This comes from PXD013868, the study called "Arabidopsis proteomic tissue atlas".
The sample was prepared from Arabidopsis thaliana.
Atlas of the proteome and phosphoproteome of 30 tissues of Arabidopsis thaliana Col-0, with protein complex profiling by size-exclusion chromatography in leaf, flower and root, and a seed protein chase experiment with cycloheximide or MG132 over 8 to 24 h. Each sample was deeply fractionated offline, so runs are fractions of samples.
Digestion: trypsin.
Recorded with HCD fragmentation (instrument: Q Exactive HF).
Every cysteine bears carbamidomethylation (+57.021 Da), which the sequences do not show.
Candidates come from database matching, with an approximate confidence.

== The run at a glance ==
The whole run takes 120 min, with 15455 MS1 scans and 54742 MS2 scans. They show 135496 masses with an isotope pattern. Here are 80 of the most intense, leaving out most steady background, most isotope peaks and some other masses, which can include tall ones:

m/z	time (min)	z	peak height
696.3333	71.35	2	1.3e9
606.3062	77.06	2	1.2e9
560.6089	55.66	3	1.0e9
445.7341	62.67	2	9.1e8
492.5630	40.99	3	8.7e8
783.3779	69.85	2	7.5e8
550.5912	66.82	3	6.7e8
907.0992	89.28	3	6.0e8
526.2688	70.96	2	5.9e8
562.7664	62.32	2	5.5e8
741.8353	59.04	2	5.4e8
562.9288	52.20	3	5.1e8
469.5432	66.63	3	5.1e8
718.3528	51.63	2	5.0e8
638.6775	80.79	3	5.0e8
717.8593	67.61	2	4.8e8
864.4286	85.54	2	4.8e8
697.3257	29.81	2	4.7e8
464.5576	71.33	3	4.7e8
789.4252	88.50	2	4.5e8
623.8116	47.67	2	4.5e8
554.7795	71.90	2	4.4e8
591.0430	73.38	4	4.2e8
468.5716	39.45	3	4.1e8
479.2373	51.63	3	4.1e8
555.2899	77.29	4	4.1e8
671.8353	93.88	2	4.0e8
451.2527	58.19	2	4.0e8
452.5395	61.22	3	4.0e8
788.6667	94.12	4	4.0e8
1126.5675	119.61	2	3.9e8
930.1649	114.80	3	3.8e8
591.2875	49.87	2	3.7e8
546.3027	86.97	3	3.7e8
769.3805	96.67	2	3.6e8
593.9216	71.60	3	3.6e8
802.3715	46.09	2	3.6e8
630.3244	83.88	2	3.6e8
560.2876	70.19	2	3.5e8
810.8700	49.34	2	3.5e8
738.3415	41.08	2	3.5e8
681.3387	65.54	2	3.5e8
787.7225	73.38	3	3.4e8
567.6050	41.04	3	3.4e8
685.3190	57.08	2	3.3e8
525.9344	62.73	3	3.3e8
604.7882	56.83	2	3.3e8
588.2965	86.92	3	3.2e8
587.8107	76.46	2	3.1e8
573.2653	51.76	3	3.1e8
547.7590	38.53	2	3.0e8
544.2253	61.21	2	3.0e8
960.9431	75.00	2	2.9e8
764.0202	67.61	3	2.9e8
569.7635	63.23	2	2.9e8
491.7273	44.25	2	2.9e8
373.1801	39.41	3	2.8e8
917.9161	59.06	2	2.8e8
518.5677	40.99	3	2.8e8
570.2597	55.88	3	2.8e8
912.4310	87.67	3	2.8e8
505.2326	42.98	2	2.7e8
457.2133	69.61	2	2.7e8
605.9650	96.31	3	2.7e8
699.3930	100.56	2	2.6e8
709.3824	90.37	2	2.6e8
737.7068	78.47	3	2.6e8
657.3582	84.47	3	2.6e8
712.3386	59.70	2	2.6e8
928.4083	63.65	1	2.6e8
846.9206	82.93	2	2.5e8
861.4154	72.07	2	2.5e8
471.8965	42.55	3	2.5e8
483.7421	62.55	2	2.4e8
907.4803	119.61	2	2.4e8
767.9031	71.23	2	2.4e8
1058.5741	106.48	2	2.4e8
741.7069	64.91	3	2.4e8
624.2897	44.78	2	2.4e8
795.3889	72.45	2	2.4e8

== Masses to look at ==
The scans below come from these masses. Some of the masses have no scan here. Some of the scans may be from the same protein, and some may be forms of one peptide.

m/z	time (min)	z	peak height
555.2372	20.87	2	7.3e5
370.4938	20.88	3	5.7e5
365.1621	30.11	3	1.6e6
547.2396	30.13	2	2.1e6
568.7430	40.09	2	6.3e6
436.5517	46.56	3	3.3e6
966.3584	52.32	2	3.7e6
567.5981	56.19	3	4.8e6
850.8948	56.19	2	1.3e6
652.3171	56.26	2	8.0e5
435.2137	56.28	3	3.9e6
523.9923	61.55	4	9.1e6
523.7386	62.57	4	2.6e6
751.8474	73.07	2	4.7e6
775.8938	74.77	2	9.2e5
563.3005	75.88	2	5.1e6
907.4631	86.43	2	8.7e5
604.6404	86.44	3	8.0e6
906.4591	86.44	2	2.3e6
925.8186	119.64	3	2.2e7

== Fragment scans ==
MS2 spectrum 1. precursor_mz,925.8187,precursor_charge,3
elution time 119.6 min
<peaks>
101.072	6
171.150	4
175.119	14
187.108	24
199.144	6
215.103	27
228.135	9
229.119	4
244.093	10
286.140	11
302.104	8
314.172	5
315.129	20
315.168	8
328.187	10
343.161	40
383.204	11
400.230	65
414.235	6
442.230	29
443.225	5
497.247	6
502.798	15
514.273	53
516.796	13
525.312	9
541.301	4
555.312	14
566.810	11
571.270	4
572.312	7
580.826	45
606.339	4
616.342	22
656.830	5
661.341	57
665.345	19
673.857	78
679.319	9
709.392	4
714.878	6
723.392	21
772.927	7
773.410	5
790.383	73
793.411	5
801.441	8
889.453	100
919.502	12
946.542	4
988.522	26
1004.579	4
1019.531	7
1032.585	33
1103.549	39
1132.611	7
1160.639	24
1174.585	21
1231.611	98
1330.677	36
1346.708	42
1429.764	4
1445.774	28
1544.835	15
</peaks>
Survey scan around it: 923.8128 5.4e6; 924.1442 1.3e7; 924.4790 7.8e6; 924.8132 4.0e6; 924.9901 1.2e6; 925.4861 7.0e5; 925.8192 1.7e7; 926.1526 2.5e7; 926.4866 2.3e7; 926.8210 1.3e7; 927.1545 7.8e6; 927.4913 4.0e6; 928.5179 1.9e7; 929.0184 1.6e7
Rank 1: DVLNILHNLQADVVGADVVEFNPQR (prob. 99%)
Fragment assignments: y7 at 889.453, y11 at 1231.611, b12++ at 673.857, y6 at 790.383, y3 at 400.230, y5 at 661.341, y4 at 514.273, b10++ at 580.826, b12 at 1346.708, int(VGAD) at 343.161, y9 at 1103.549, y12 at 1330.677, b9 at 1032.585, b4 at 442.230, b13 at 1445.774, b2 at 215.103, y8 at 988.522, b10 at 1160.639, a2 at 187.108, b11++ at 616.342, b13++ at 723.392, y10 at 1174.585, int(QAD) at 315.129, b12-NH3++ at 665.345, b14 at 1544.835, y1 at 175.119, b5 at 555.312, b9++ at 516.796, b8 at 919.502, int(ADV) at 286.140, y3-NH3 at 383.204, b3 at 328.187, int(GAD) at 244.093, int(LN) at 228.135, b15++ at 801.441, b10-NH3++ at 572.312, b14++ at 772.927, a4 at 414.235, y4-NH3 at 497.247, imm Q at 101.072, int(VV) at 199.144, b13-NH3++ at 714.878, y12-H2O++ at 656.830, int(DVV) at 314.172, int(VE) at 229.119, int(VV-CO) at 171.150

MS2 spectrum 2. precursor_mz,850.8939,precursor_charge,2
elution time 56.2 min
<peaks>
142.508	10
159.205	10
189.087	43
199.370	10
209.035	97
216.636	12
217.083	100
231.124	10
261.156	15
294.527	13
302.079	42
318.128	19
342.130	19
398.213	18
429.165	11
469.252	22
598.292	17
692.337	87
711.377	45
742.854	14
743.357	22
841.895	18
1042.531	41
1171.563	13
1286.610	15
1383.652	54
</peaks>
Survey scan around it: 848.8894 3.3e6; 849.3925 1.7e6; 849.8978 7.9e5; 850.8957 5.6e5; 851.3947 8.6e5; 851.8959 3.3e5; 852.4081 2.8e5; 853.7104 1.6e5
Rank 1: SETPDESMLLEAHNK (prob. 99%)
Fragment assignments: b2 at 217.083, y12++ at 692.337, y12 at 1383.652, y6 at 711.377, a2 at 189.087, y9 at 1042.531, y13++ iso1 at 743.357, y4 at 469.252, b3 at 318.128, int(PDE) at 342.130, y3 at 398.213, parent-H2O++ at 841.895, y5 at 598.292, y2 at 261.156, y11 at 1286.610, y13++ at 742.854, y10 at 1171.563

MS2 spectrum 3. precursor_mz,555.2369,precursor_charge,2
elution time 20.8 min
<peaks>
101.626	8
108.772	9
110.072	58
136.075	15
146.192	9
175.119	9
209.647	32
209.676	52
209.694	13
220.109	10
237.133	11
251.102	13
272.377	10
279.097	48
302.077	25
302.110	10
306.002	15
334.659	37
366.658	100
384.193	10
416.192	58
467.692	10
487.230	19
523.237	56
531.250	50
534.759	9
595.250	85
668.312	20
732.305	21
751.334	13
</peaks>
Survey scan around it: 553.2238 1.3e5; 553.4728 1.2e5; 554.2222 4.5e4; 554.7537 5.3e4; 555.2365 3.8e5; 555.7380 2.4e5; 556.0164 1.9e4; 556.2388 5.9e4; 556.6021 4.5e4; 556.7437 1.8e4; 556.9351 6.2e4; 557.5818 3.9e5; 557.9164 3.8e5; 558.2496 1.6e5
Rank 1: YDVHGEM[+15.9949]SR (prob. 98%)
Fragment assignments: y6++ at 366.658, y5 at 595.250, imm H at 110.072, y7++ at 416.192, parent-CH4SO++ at 523.237, y5-CH4SO at 531.250, b2 at 279.097, y6-CH4SO++ at 334.659, y6 at 732.305, y6-CH4SO at 668.312, imm Y at 136.075, a2 at 251.102, int(VH) at 237.133, y7-CH4SO++ at 384.193, y1 at 175.119

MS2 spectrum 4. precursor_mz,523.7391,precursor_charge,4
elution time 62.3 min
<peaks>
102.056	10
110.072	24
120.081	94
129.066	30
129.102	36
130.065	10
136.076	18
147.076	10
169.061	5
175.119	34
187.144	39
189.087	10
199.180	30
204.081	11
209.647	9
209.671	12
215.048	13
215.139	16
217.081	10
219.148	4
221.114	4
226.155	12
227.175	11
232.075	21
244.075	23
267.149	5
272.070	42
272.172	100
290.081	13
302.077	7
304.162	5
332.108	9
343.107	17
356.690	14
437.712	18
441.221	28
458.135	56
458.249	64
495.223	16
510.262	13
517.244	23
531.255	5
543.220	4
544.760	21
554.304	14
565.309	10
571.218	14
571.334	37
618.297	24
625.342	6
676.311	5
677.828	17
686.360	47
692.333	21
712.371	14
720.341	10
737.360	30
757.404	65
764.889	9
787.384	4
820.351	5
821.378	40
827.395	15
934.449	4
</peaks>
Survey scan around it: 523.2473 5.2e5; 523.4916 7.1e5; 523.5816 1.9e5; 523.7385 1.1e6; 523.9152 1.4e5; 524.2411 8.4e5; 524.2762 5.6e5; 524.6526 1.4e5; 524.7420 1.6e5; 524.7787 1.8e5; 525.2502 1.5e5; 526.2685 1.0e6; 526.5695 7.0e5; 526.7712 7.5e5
Rank 1: ACSEDPKLESFDSALHER with an M+1 precursor (prob. 99%)
Fragment assignments: imm F at 120.081, y1 at 175.119, y3 at 441.221, imm H at 110.072, b2 at 232.075, y7 at 827.395, y4 at 554.304, y6 at 712.371, y6++ at 356.690, y13+++ at 510.262, a2 at 204.081, imm E at 102.056, int(SED) at 332.108, y13++ at 764.889, y5 at 625.342, y2 at 304.162, y9++ at 531.255, y3++ at 221.114

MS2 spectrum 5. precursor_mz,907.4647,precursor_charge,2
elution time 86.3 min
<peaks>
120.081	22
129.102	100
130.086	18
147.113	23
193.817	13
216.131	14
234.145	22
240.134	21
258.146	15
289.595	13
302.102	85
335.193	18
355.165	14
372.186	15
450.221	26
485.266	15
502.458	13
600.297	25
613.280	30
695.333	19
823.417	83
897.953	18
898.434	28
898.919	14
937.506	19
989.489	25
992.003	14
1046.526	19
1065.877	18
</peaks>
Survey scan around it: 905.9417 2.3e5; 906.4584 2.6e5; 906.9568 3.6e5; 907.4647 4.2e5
Rank 1: KENLDFELPLYDTSK with an M+2 precursor (prob. 99%)
Fragment assignments: y1-H2O at 129.102, y7 at 823.417, y5 at 613.280, y4 at 450.221, b5 at 600.297, b8 at 989.489, y1 at 147.113, imm F at 120.081, y2 at 234.145, b2-H2O at 240.134, y3 at 335.193, parent-NH3++ at 897.953, y1-NH3 at 130.086, b2 at 258.146, b4 at 485.266, b3 at 372.186, y2-H2O at 216.131, b3-NH3 at 355.165

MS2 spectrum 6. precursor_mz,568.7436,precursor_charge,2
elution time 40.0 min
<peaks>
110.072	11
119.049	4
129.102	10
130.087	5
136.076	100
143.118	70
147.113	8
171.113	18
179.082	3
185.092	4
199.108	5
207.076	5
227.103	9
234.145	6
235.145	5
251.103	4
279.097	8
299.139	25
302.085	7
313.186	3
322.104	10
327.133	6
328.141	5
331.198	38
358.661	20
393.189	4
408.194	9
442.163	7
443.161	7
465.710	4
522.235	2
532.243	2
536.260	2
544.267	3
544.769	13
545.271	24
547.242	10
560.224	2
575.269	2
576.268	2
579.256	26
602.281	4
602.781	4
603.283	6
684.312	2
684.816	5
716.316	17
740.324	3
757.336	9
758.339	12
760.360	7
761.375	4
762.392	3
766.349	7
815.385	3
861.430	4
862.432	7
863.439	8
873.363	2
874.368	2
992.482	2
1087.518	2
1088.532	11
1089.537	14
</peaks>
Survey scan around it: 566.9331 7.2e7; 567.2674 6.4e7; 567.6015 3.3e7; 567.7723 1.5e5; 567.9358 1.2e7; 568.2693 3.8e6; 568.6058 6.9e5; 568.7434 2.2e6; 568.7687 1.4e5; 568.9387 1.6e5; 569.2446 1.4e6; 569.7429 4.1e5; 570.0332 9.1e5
Rank 1: [+43.0058]-YDVHGEMSR (prob. 80%)
Fragment assignments: imm Y at 136.076, y5 at 579.256, y6++ at 358.661, y6 at 716.316, imm H at 110.072, b2 at 322.104, y7++ at 408.194, b1 at 207.076, y3 at 393.189, y8++ at 465.710, a1 at 179.082, y7 at 815.385, y4 at 522.235

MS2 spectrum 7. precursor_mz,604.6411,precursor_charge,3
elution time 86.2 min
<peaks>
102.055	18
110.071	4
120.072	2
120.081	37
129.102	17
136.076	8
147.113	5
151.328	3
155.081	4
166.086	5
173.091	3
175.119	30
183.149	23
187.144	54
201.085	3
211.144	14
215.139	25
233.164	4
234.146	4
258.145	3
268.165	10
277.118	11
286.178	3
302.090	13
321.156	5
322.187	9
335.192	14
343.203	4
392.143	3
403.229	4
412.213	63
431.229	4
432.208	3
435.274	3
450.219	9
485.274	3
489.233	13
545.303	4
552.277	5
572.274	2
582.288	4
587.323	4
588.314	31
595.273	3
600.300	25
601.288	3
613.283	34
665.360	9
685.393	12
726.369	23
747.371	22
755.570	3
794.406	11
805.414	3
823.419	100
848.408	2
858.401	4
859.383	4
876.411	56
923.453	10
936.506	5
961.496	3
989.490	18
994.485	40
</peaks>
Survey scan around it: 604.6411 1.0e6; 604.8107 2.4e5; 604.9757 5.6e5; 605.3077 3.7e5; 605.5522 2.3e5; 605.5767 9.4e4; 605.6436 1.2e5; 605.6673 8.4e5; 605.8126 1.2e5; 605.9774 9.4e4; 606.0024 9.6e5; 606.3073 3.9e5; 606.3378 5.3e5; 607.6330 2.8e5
Rank 1: KENLDFELPLYDTSK (prob. 99%)
Fragment assignments: y7 at 823.419, y7++ at 412.213, b7 at 876.411, imm F at 120.081, y5 at 613.283, b5 at 600.300, int(LP-CO) at 183.149, y6 at 726.369, b6 at 747.371, imm E at 102.055, b8 at 989.490, y1-H2O at 129.102, y3 at 335.192, int(LP) at 211.144, int(PLYD) at 489.233, int(FE) at 277.118, y4 at 450.219, imm Y at 136.076, y1 at 147.113, y8 at 936.506, b7-H2O at 858.401, b7-NH3 at 859.383, y2 at 234.146, b5-H2O at 582.288, a8 at 961.496, b4 at 485.274, y5-H2O at 595.273, y4-H2O at 432.208, int(DFE) at 392.143, y7-H2O at 805.414, b2 at 258.145
Probable second peptide in the scan: TLAEELTEFR, charge 2, m/z 604.81; its peaks: y1 at 175.119, b2 at 215.139, b3 at 286.178, y2 at 322.187, y4 at 552.277, y5 at 665.360, y6 at 794.406, y7 at 923.453, y8 at 994.485

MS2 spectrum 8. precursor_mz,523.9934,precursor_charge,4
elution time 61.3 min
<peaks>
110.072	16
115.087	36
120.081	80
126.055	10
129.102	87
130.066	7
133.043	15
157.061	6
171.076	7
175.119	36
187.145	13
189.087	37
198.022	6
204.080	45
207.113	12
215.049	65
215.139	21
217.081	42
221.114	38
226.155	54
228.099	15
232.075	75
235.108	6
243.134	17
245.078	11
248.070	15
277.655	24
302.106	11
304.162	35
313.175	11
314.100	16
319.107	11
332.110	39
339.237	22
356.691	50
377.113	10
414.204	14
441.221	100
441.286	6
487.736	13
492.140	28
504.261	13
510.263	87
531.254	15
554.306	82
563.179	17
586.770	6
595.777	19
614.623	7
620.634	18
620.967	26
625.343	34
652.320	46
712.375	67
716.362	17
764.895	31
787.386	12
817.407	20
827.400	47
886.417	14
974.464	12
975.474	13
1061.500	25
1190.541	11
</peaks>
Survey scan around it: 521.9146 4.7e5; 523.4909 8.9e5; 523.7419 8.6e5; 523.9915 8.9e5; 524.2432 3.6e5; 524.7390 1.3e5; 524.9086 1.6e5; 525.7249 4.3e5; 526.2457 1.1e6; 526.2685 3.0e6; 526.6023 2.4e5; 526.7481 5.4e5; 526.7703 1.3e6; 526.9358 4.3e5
Rank 1: ACSEDPKLESFDSALHER with an M+2 precursor (prob. 99%)
Fragment assignments: y3 at 441.221, y13+++ at 510.263, y4 at 554.306, imm F at 120.081, b2 at 232.075, y6 at 712.375, int(PK) at 226.155, y6++ at 356.691, y7 at 827.400, y11++ at 652.320, a2 at 204.080, int(SE) at 217.081, int(SED) at 332.110, y3++ at 221.114, int(SE-CO) at 189.087, y1 at 175.119, y2 at 304.162, y5 at 625.343, y13++ at 764.895, int(CSED) at 492.140, y16+++ iso1 at 620.967, y9 at 1061.500, y4++ at 277.655, int(PKL) at 339.237, int(LE-CO) at 215.139, y10++ at 595.777, y16+++ at 620.634, b5 at 563.179, y12++ at 716.362, int(LE) at 243.134, imm H at 110.072, int(SED-H2O) at 314.100, imm C(cam) at 133.043, y9++ at 531.254, int(CS) at 248.070, y7++ at 414.204, y8 iso1 at 975.474, y8++ at 487.736, int(SF-CO) at 207.113, y8 at 974.464, b3 at 319.107, y5++ at 313.175, y10 at 1190.541, int(ED) at 245.078, int(CSE) at 377.113, y10-H2O++ at 586.770, int(SF) at 235.108

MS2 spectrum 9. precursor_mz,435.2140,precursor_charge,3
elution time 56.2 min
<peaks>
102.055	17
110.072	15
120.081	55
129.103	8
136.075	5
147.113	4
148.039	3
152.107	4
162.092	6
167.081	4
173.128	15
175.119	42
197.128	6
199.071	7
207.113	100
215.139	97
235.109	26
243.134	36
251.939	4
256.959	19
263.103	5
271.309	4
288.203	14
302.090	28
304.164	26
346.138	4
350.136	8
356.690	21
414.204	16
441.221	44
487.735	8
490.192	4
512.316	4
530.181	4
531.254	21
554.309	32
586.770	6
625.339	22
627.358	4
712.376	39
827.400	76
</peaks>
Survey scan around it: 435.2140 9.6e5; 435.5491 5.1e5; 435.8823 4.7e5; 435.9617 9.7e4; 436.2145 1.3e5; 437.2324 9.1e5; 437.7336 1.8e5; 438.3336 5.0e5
Rank 1: LESFDSALHER (prob. 99%)
Fragment assignments: int(SF-CO) at 207.113, a2 at 215.139, y7 at 827.400, imm F at 120.081, y3 at 441.221, y1 at 175.119, y6 at 712.376, b2 at 243.134, y4 at 554.309, y2 at 304.164, int(SF) at 235.109, y5 at 625.339, y9++ at 531.254, y6++ at 356.690, imm E at 102.055, y7++ at 414.204, imm H at 110.072, int(SFD) at 350.136, y8++ at 487.735, y10-H2O++ at 586.770, int(FD) at 263.103

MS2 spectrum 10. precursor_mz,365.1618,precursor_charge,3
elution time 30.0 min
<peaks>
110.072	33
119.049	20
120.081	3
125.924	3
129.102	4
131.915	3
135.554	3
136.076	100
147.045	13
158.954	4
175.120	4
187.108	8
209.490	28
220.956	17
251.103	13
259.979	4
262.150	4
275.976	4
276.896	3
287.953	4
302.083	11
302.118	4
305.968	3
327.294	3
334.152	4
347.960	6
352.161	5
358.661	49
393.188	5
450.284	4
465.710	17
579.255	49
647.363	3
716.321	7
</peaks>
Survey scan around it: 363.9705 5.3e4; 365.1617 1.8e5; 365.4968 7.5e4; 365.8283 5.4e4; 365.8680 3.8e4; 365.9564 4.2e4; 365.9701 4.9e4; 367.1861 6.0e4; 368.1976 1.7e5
Against scan 3, the neutral mass is about 16.00 Da lighter. The peaks in common include scan 3's y1. Moved by the same mass, divided by the ion's charge: that scan's y5 to 579.255, y6 to 716.321, y6++ to 358.661.
Rank 1: YDVHGEMSR (prob. 99%)
Fragment assignments: imm Y at 136.076, y5 at 579.255, y6++ at 358.661, imm H at 110.072, y8++ at 465.710, a2 at 251.103, y6 at 716.321, y3 at 393.188, int(DVH) at 352.161, y1 at 175.120, y2 at 262.150

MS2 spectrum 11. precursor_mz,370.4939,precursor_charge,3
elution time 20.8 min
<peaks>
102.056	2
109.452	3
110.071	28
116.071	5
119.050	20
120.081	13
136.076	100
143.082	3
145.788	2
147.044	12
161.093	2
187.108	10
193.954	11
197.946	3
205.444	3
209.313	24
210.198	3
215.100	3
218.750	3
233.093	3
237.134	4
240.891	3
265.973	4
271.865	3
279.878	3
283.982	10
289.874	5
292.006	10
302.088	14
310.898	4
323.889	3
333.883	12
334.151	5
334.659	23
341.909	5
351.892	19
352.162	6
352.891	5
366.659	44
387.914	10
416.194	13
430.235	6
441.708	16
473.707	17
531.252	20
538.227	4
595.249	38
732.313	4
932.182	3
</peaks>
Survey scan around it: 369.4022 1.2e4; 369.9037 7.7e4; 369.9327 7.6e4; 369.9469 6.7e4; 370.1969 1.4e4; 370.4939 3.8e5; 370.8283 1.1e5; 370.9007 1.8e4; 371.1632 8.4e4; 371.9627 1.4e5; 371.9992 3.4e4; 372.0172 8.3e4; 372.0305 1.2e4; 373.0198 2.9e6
Same neutral mass as scan 3, in a different charge state and at about the same time. The peaks in common include scan 3's y5, y6, y6++ and y7++.
Rank 1: YDVHGEM[+15.9949]SR (prob. 99%)
Fragment assignments: imm Y at 136.076, y6++ at 366.659, y5 at 595.249, imm H at 110.071, y6-CH4SO++ at 334.659, y5-CH4SO at 531.252, y8++ at 473.707, y8-CH4SO++ at 441.708, y7++ at 416.194, int(DVH) at 352.162, int(VH) at 237.134, y6 at 732.313, y4 at 538.227, imm E at 102.056

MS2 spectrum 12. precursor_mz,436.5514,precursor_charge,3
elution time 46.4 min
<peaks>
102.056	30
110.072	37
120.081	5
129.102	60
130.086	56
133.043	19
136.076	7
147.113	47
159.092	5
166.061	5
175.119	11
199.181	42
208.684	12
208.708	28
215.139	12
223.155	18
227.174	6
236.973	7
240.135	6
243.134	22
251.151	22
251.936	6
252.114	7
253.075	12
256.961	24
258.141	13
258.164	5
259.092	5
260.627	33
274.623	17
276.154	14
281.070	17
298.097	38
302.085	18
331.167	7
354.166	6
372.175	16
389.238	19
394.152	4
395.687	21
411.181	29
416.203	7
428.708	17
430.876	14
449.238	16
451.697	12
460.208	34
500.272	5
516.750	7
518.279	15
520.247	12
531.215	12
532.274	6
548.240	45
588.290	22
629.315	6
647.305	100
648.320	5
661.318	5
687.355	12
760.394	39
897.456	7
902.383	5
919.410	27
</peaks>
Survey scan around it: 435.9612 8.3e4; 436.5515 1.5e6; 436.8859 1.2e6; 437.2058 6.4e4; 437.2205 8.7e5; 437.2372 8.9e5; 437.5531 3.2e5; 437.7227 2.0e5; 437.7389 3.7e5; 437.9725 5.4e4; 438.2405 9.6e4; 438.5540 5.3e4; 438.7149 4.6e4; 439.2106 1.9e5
Rank 1: CHIHLEELEK (prob. 99%)
Fragment assignments: y1-H2O at 129.102, y1-NH3 at 130.086, y1 at 147.113, b4 at 548.240, b2 at 298.097, imm H at 110.072, b7++ at 460.208, imm E at 102.056, b3 at 411.181, b7 at 919.410, int(HI) at 251.151, int(LE) at 243.134, b6++ at 395.687, a1 at 133.043, y3 at 389.238, int(HI-CO) at 223.155, b4++ at 274.623, y7++ at 449.238, int(LEE) at 372.175, y4 at 518.279, y2 at 276.154, parent-NH3+++ at 430.876, y2-H2O at 258.141, a4 at 520.247, int(LE-CO) at 215.139, y7 at 897.456, b5++ at 331.167, b8++ at 516.750, y5-H2O at 629.315, int(LEE-H2O) at 354.166, b5 at 661.318, int(EE) at 259.092, y4-H2O at 500.272

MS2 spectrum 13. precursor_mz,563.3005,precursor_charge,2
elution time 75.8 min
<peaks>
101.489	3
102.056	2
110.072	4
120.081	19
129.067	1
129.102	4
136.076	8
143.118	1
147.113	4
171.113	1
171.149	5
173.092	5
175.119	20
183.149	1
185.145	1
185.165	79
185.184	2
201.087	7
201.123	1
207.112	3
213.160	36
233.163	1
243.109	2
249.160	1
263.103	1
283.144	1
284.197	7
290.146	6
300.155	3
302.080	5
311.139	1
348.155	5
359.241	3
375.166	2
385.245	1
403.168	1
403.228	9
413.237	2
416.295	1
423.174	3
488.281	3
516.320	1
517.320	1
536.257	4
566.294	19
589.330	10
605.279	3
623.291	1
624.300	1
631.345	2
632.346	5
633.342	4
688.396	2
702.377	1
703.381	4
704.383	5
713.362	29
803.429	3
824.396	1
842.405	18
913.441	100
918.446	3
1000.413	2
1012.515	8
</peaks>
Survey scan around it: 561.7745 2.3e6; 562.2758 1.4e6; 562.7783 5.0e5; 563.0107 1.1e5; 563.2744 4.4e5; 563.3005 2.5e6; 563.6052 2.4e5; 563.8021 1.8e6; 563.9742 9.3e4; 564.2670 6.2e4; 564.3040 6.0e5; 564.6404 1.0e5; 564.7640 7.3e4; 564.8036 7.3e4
Rank 1: LVAEFYIDR (prob. 99%)
Fragment assignments: y7 at 913.441, a2 at 185.165, b2 at 213.160, y5 at 713.362, y1 at 175.119, imm F at 120.081, y4 at 566.294, y6 at 842.405, y3 at 403.228, y8 at 1012.515, imm Y at 136.076, int(AE) at 201.087, b3 at 284.197, y2 at 290.146, int(AEF) at 348.155, int(AE-CO) at 173.092, int(VAE) at 300.155, b4 at 413.237, imm E at 102.056, int(VA) at 171.113, y6-H2O at 824.396, a4 at 385.245, int(VA-CO) at 143.118, int(FY) at 311.139, int(FY-CO) at 283.144

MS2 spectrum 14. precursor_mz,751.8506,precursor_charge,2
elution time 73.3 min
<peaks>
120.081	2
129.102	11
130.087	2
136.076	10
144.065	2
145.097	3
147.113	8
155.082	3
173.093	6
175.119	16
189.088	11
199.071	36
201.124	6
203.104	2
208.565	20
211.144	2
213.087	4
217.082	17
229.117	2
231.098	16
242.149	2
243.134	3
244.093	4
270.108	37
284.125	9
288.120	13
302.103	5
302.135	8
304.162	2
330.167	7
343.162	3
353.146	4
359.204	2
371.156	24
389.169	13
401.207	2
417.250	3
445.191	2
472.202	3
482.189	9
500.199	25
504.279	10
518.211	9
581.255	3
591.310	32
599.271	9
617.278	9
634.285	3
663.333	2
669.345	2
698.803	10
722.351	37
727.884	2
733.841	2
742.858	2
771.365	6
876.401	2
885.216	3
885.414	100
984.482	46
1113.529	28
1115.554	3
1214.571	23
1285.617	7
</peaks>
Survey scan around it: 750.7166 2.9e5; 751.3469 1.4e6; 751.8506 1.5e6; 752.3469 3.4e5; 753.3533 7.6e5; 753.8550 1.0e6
Rank 1: DTATEVYMSSLER with an M+1 precursor (prob. 99%)
Fragment assignments: y7 at 885.414, y8 at 984.482, y6 at 722.351, b3-H2O at 270.108, b2-H2O at 199.071, y5 at 591.310, y9 at 1113.529, b5-H2O at 500.199, b4-H2O at 371.156, y10 at 1214.571, b2 at 217.082, y1 at 175.119, int(TE) at 231.098, b3 at 288.120, b4 at 389.169, a2 at 189.088, y4 at 504.279, imm Y at 136.076, int(ATE-H2O) at 284.125, b6-H2O at 599.271, b6 at 617.278, b5 at 518.211, int(ATE) at 302.135, int(TEV) at 330.167, y11 at 1285.617, int(TA) at 173.093, int(SL) at 201.124, int(TE-H2O) at 213.087, y3 at 417.250, int(TA-CO) at 145.097, int(TA-H2O) at 155.082, int(LE) at 243.134, int(EV) at 229.117, y2 at 304.162, int(TE-CO) at 203.104

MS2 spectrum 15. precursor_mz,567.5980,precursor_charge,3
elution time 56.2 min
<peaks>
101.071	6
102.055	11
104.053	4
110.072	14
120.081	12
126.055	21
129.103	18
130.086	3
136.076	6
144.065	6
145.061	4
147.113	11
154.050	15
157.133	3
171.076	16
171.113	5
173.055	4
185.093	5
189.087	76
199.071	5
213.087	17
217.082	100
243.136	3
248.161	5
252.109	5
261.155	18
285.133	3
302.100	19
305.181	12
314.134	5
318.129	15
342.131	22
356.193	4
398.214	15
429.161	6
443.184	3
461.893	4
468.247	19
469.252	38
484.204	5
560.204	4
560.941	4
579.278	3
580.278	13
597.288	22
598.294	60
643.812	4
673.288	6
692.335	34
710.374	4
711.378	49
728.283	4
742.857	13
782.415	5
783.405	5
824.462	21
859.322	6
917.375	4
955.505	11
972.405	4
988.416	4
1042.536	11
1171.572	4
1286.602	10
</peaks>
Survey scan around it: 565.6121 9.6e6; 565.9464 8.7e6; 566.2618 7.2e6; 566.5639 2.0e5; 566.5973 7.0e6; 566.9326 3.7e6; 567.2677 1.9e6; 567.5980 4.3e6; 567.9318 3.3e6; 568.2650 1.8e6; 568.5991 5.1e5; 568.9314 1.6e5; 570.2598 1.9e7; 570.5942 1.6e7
Same neutral mass as scan 2, at another charge and at about the same time. Recurring here: that scan's y4, y5, y6, y9, y10, y11, y12++ and y13++.
Rank 1: SETPDESMLLEAHNK (prob. 99%)
Fragment assignments: b2 at 217.082, a2 at 189.087, y5 at 598.294, y6 at 711.378, y4 at 469.252, y12++ at 692.335, int(PDE) at 342.131, y7 at 824.462, y2 at 261.155, y1-H2O at 129.103, int(PD) at 213.087, b3 at 318.129, y3 at 398.214, imm H at 110.072, y13++ at 742.857, y5-H2O at 580.278, y1 at 147.113, y8 at 955.505, imm E at 102.055, y9 at 1042.536, y11 at 1286.602, int(PDESML) at 673.288, int(PDES) at 429.161, int(HN) at 252.109, int(TPD) at 314.134, int(PD-CO) at 185.093, b2-H2O at 199.071, imm M at 104.053, y6++ at 356.193, int(PDESM) at 560.204, y12+++ at 461.893, y11++ at 643.812, b9-H2O at 972.405, y10 at 1171.572, y1-NH3 at 130.086

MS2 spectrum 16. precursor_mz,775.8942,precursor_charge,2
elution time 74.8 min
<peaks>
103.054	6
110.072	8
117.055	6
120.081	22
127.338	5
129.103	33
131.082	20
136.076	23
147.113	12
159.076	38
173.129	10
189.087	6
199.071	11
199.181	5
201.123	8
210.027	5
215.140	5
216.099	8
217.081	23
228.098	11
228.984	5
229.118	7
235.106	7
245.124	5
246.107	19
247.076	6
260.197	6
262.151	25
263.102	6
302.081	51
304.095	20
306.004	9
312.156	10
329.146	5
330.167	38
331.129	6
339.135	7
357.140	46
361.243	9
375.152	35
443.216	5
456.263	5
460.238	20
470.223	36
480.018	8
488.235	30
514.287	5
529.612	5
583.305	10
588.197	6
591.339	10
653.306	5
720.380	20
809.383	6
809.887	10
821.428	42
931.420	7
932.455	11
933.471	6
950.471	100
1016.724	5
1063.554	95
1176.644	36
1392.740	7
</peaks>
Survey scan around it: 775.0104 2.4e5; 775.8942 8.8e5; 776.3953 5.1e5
Rank 1: SASELLETETETLK (prob. 99%)
Fragment assignments: y8 at 950.471, y9 at 1063.554, b4-H2O at 357.140, y7 at 821.428, b2 at 159.076, int(SEL) at 330.167, b5-H2O at 470.223, y10 at 1176.644, b4 at 375.152, y1-H2O at 129.103, b5 at 488.235, int(SE) at 217.081, y6 at 720.380, a2 at 131.082, a5 at 460.238, b3 at 246.107, y1 at 147.113, b3-H2O at 228.098, int(SE-H2O) at 199.071, y8-H2O at 932.455, int(SEL-H2O) at 312.156, b6-H2O at 583.305, y5 at 591.339, y3 at 361.243, int(SE-CO) at 189.087, y2 at 260.197, int(TL) at 215.140

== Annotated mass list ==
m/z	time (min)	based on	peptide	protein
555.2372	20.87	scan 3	YDVHGEM[+15.9949]SR	IDH1
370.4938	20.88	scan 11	YDVHGEM[+15.9949]SR	IDH1
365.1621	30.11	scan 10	YDVHGEMSR	IDH1
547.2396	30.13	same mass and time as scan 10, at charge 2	YDVHGEMSR	IDH1
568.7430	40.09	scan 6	[+43.0058]-YDVHGEMSR (uncertain)	IDH1, if the peptide is right
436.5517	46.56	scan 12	CHIHLEELEK	hypothetical protein (A0A7G2DPR7)
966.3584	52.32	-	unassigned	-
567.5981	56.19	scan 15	SETPDESMLLEAHNK	hypothetical protein (A0A7G2DPR7)
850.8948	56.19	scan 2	SETPDESMLLEAHNK	hypothetical protein (A0A7G2DPR7)
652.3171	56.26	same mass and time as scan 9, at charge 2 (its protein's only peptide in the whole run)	LESFDSALHER	At2g18630 (rests on one peptide)
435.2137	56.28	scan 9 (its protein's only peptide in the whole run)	LESFDSALHER	At2g18630 (rests on one peptide)
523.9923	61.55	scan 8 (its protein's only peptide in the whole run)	ACSEDPKLESFDSALHER with an M+2 precursor	At2g18630 (rests on one peptide)
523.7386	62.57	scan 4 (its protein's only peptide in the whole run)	ACSEDPKLESFDSALHER with an M+1 precursor	At2g18630 (rests on one peptide)
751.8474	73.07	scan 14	DTATEVYMSSLER with an M+1 precursor	hypothetical protein (A0A7G2DPR7)
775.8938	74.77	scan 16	SASELLETETETLK	hypothetical protein (A0A7G2DPR7)
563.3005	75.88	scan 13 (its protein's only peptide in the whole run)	LVAEFYIDR	RNA binding (RRM/RBD/RNP motifs) family protein (A0A178VWU0) (rests on one peptide)
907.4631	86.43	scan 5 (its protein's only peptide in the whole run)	KENLDFELPLYDTSK with an M+2 precursor	LCY1 (rests on one peptide)
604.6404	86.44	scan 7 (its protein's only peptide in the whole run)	KENLDFELPLYDTSK	LCY1 (rests on one peptide)
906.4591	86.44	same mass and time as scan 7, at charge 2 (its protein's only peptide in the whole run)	KENLDFELPLYDTSK	LCY1 (rests on one peptide)
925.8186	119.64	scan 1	DVLNILHNLQADVVGADVVEFNPQR	ARGAH1

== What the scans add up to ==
- Scans 2, 12, 14, 15 and 16: 4 peptides of hypothetical protein (AT9943_LOCUS254, A0A7G2DPR7). These scans cover residues 273-300, 689-702 and 712-721 of its 1054 residues.
- Scans 4, 8 and 9: 2 peptides of UPF0496 protein At2g18630 (At2g18630, Q56XQ0). These scans cover residues 40-57 of its 393 residues.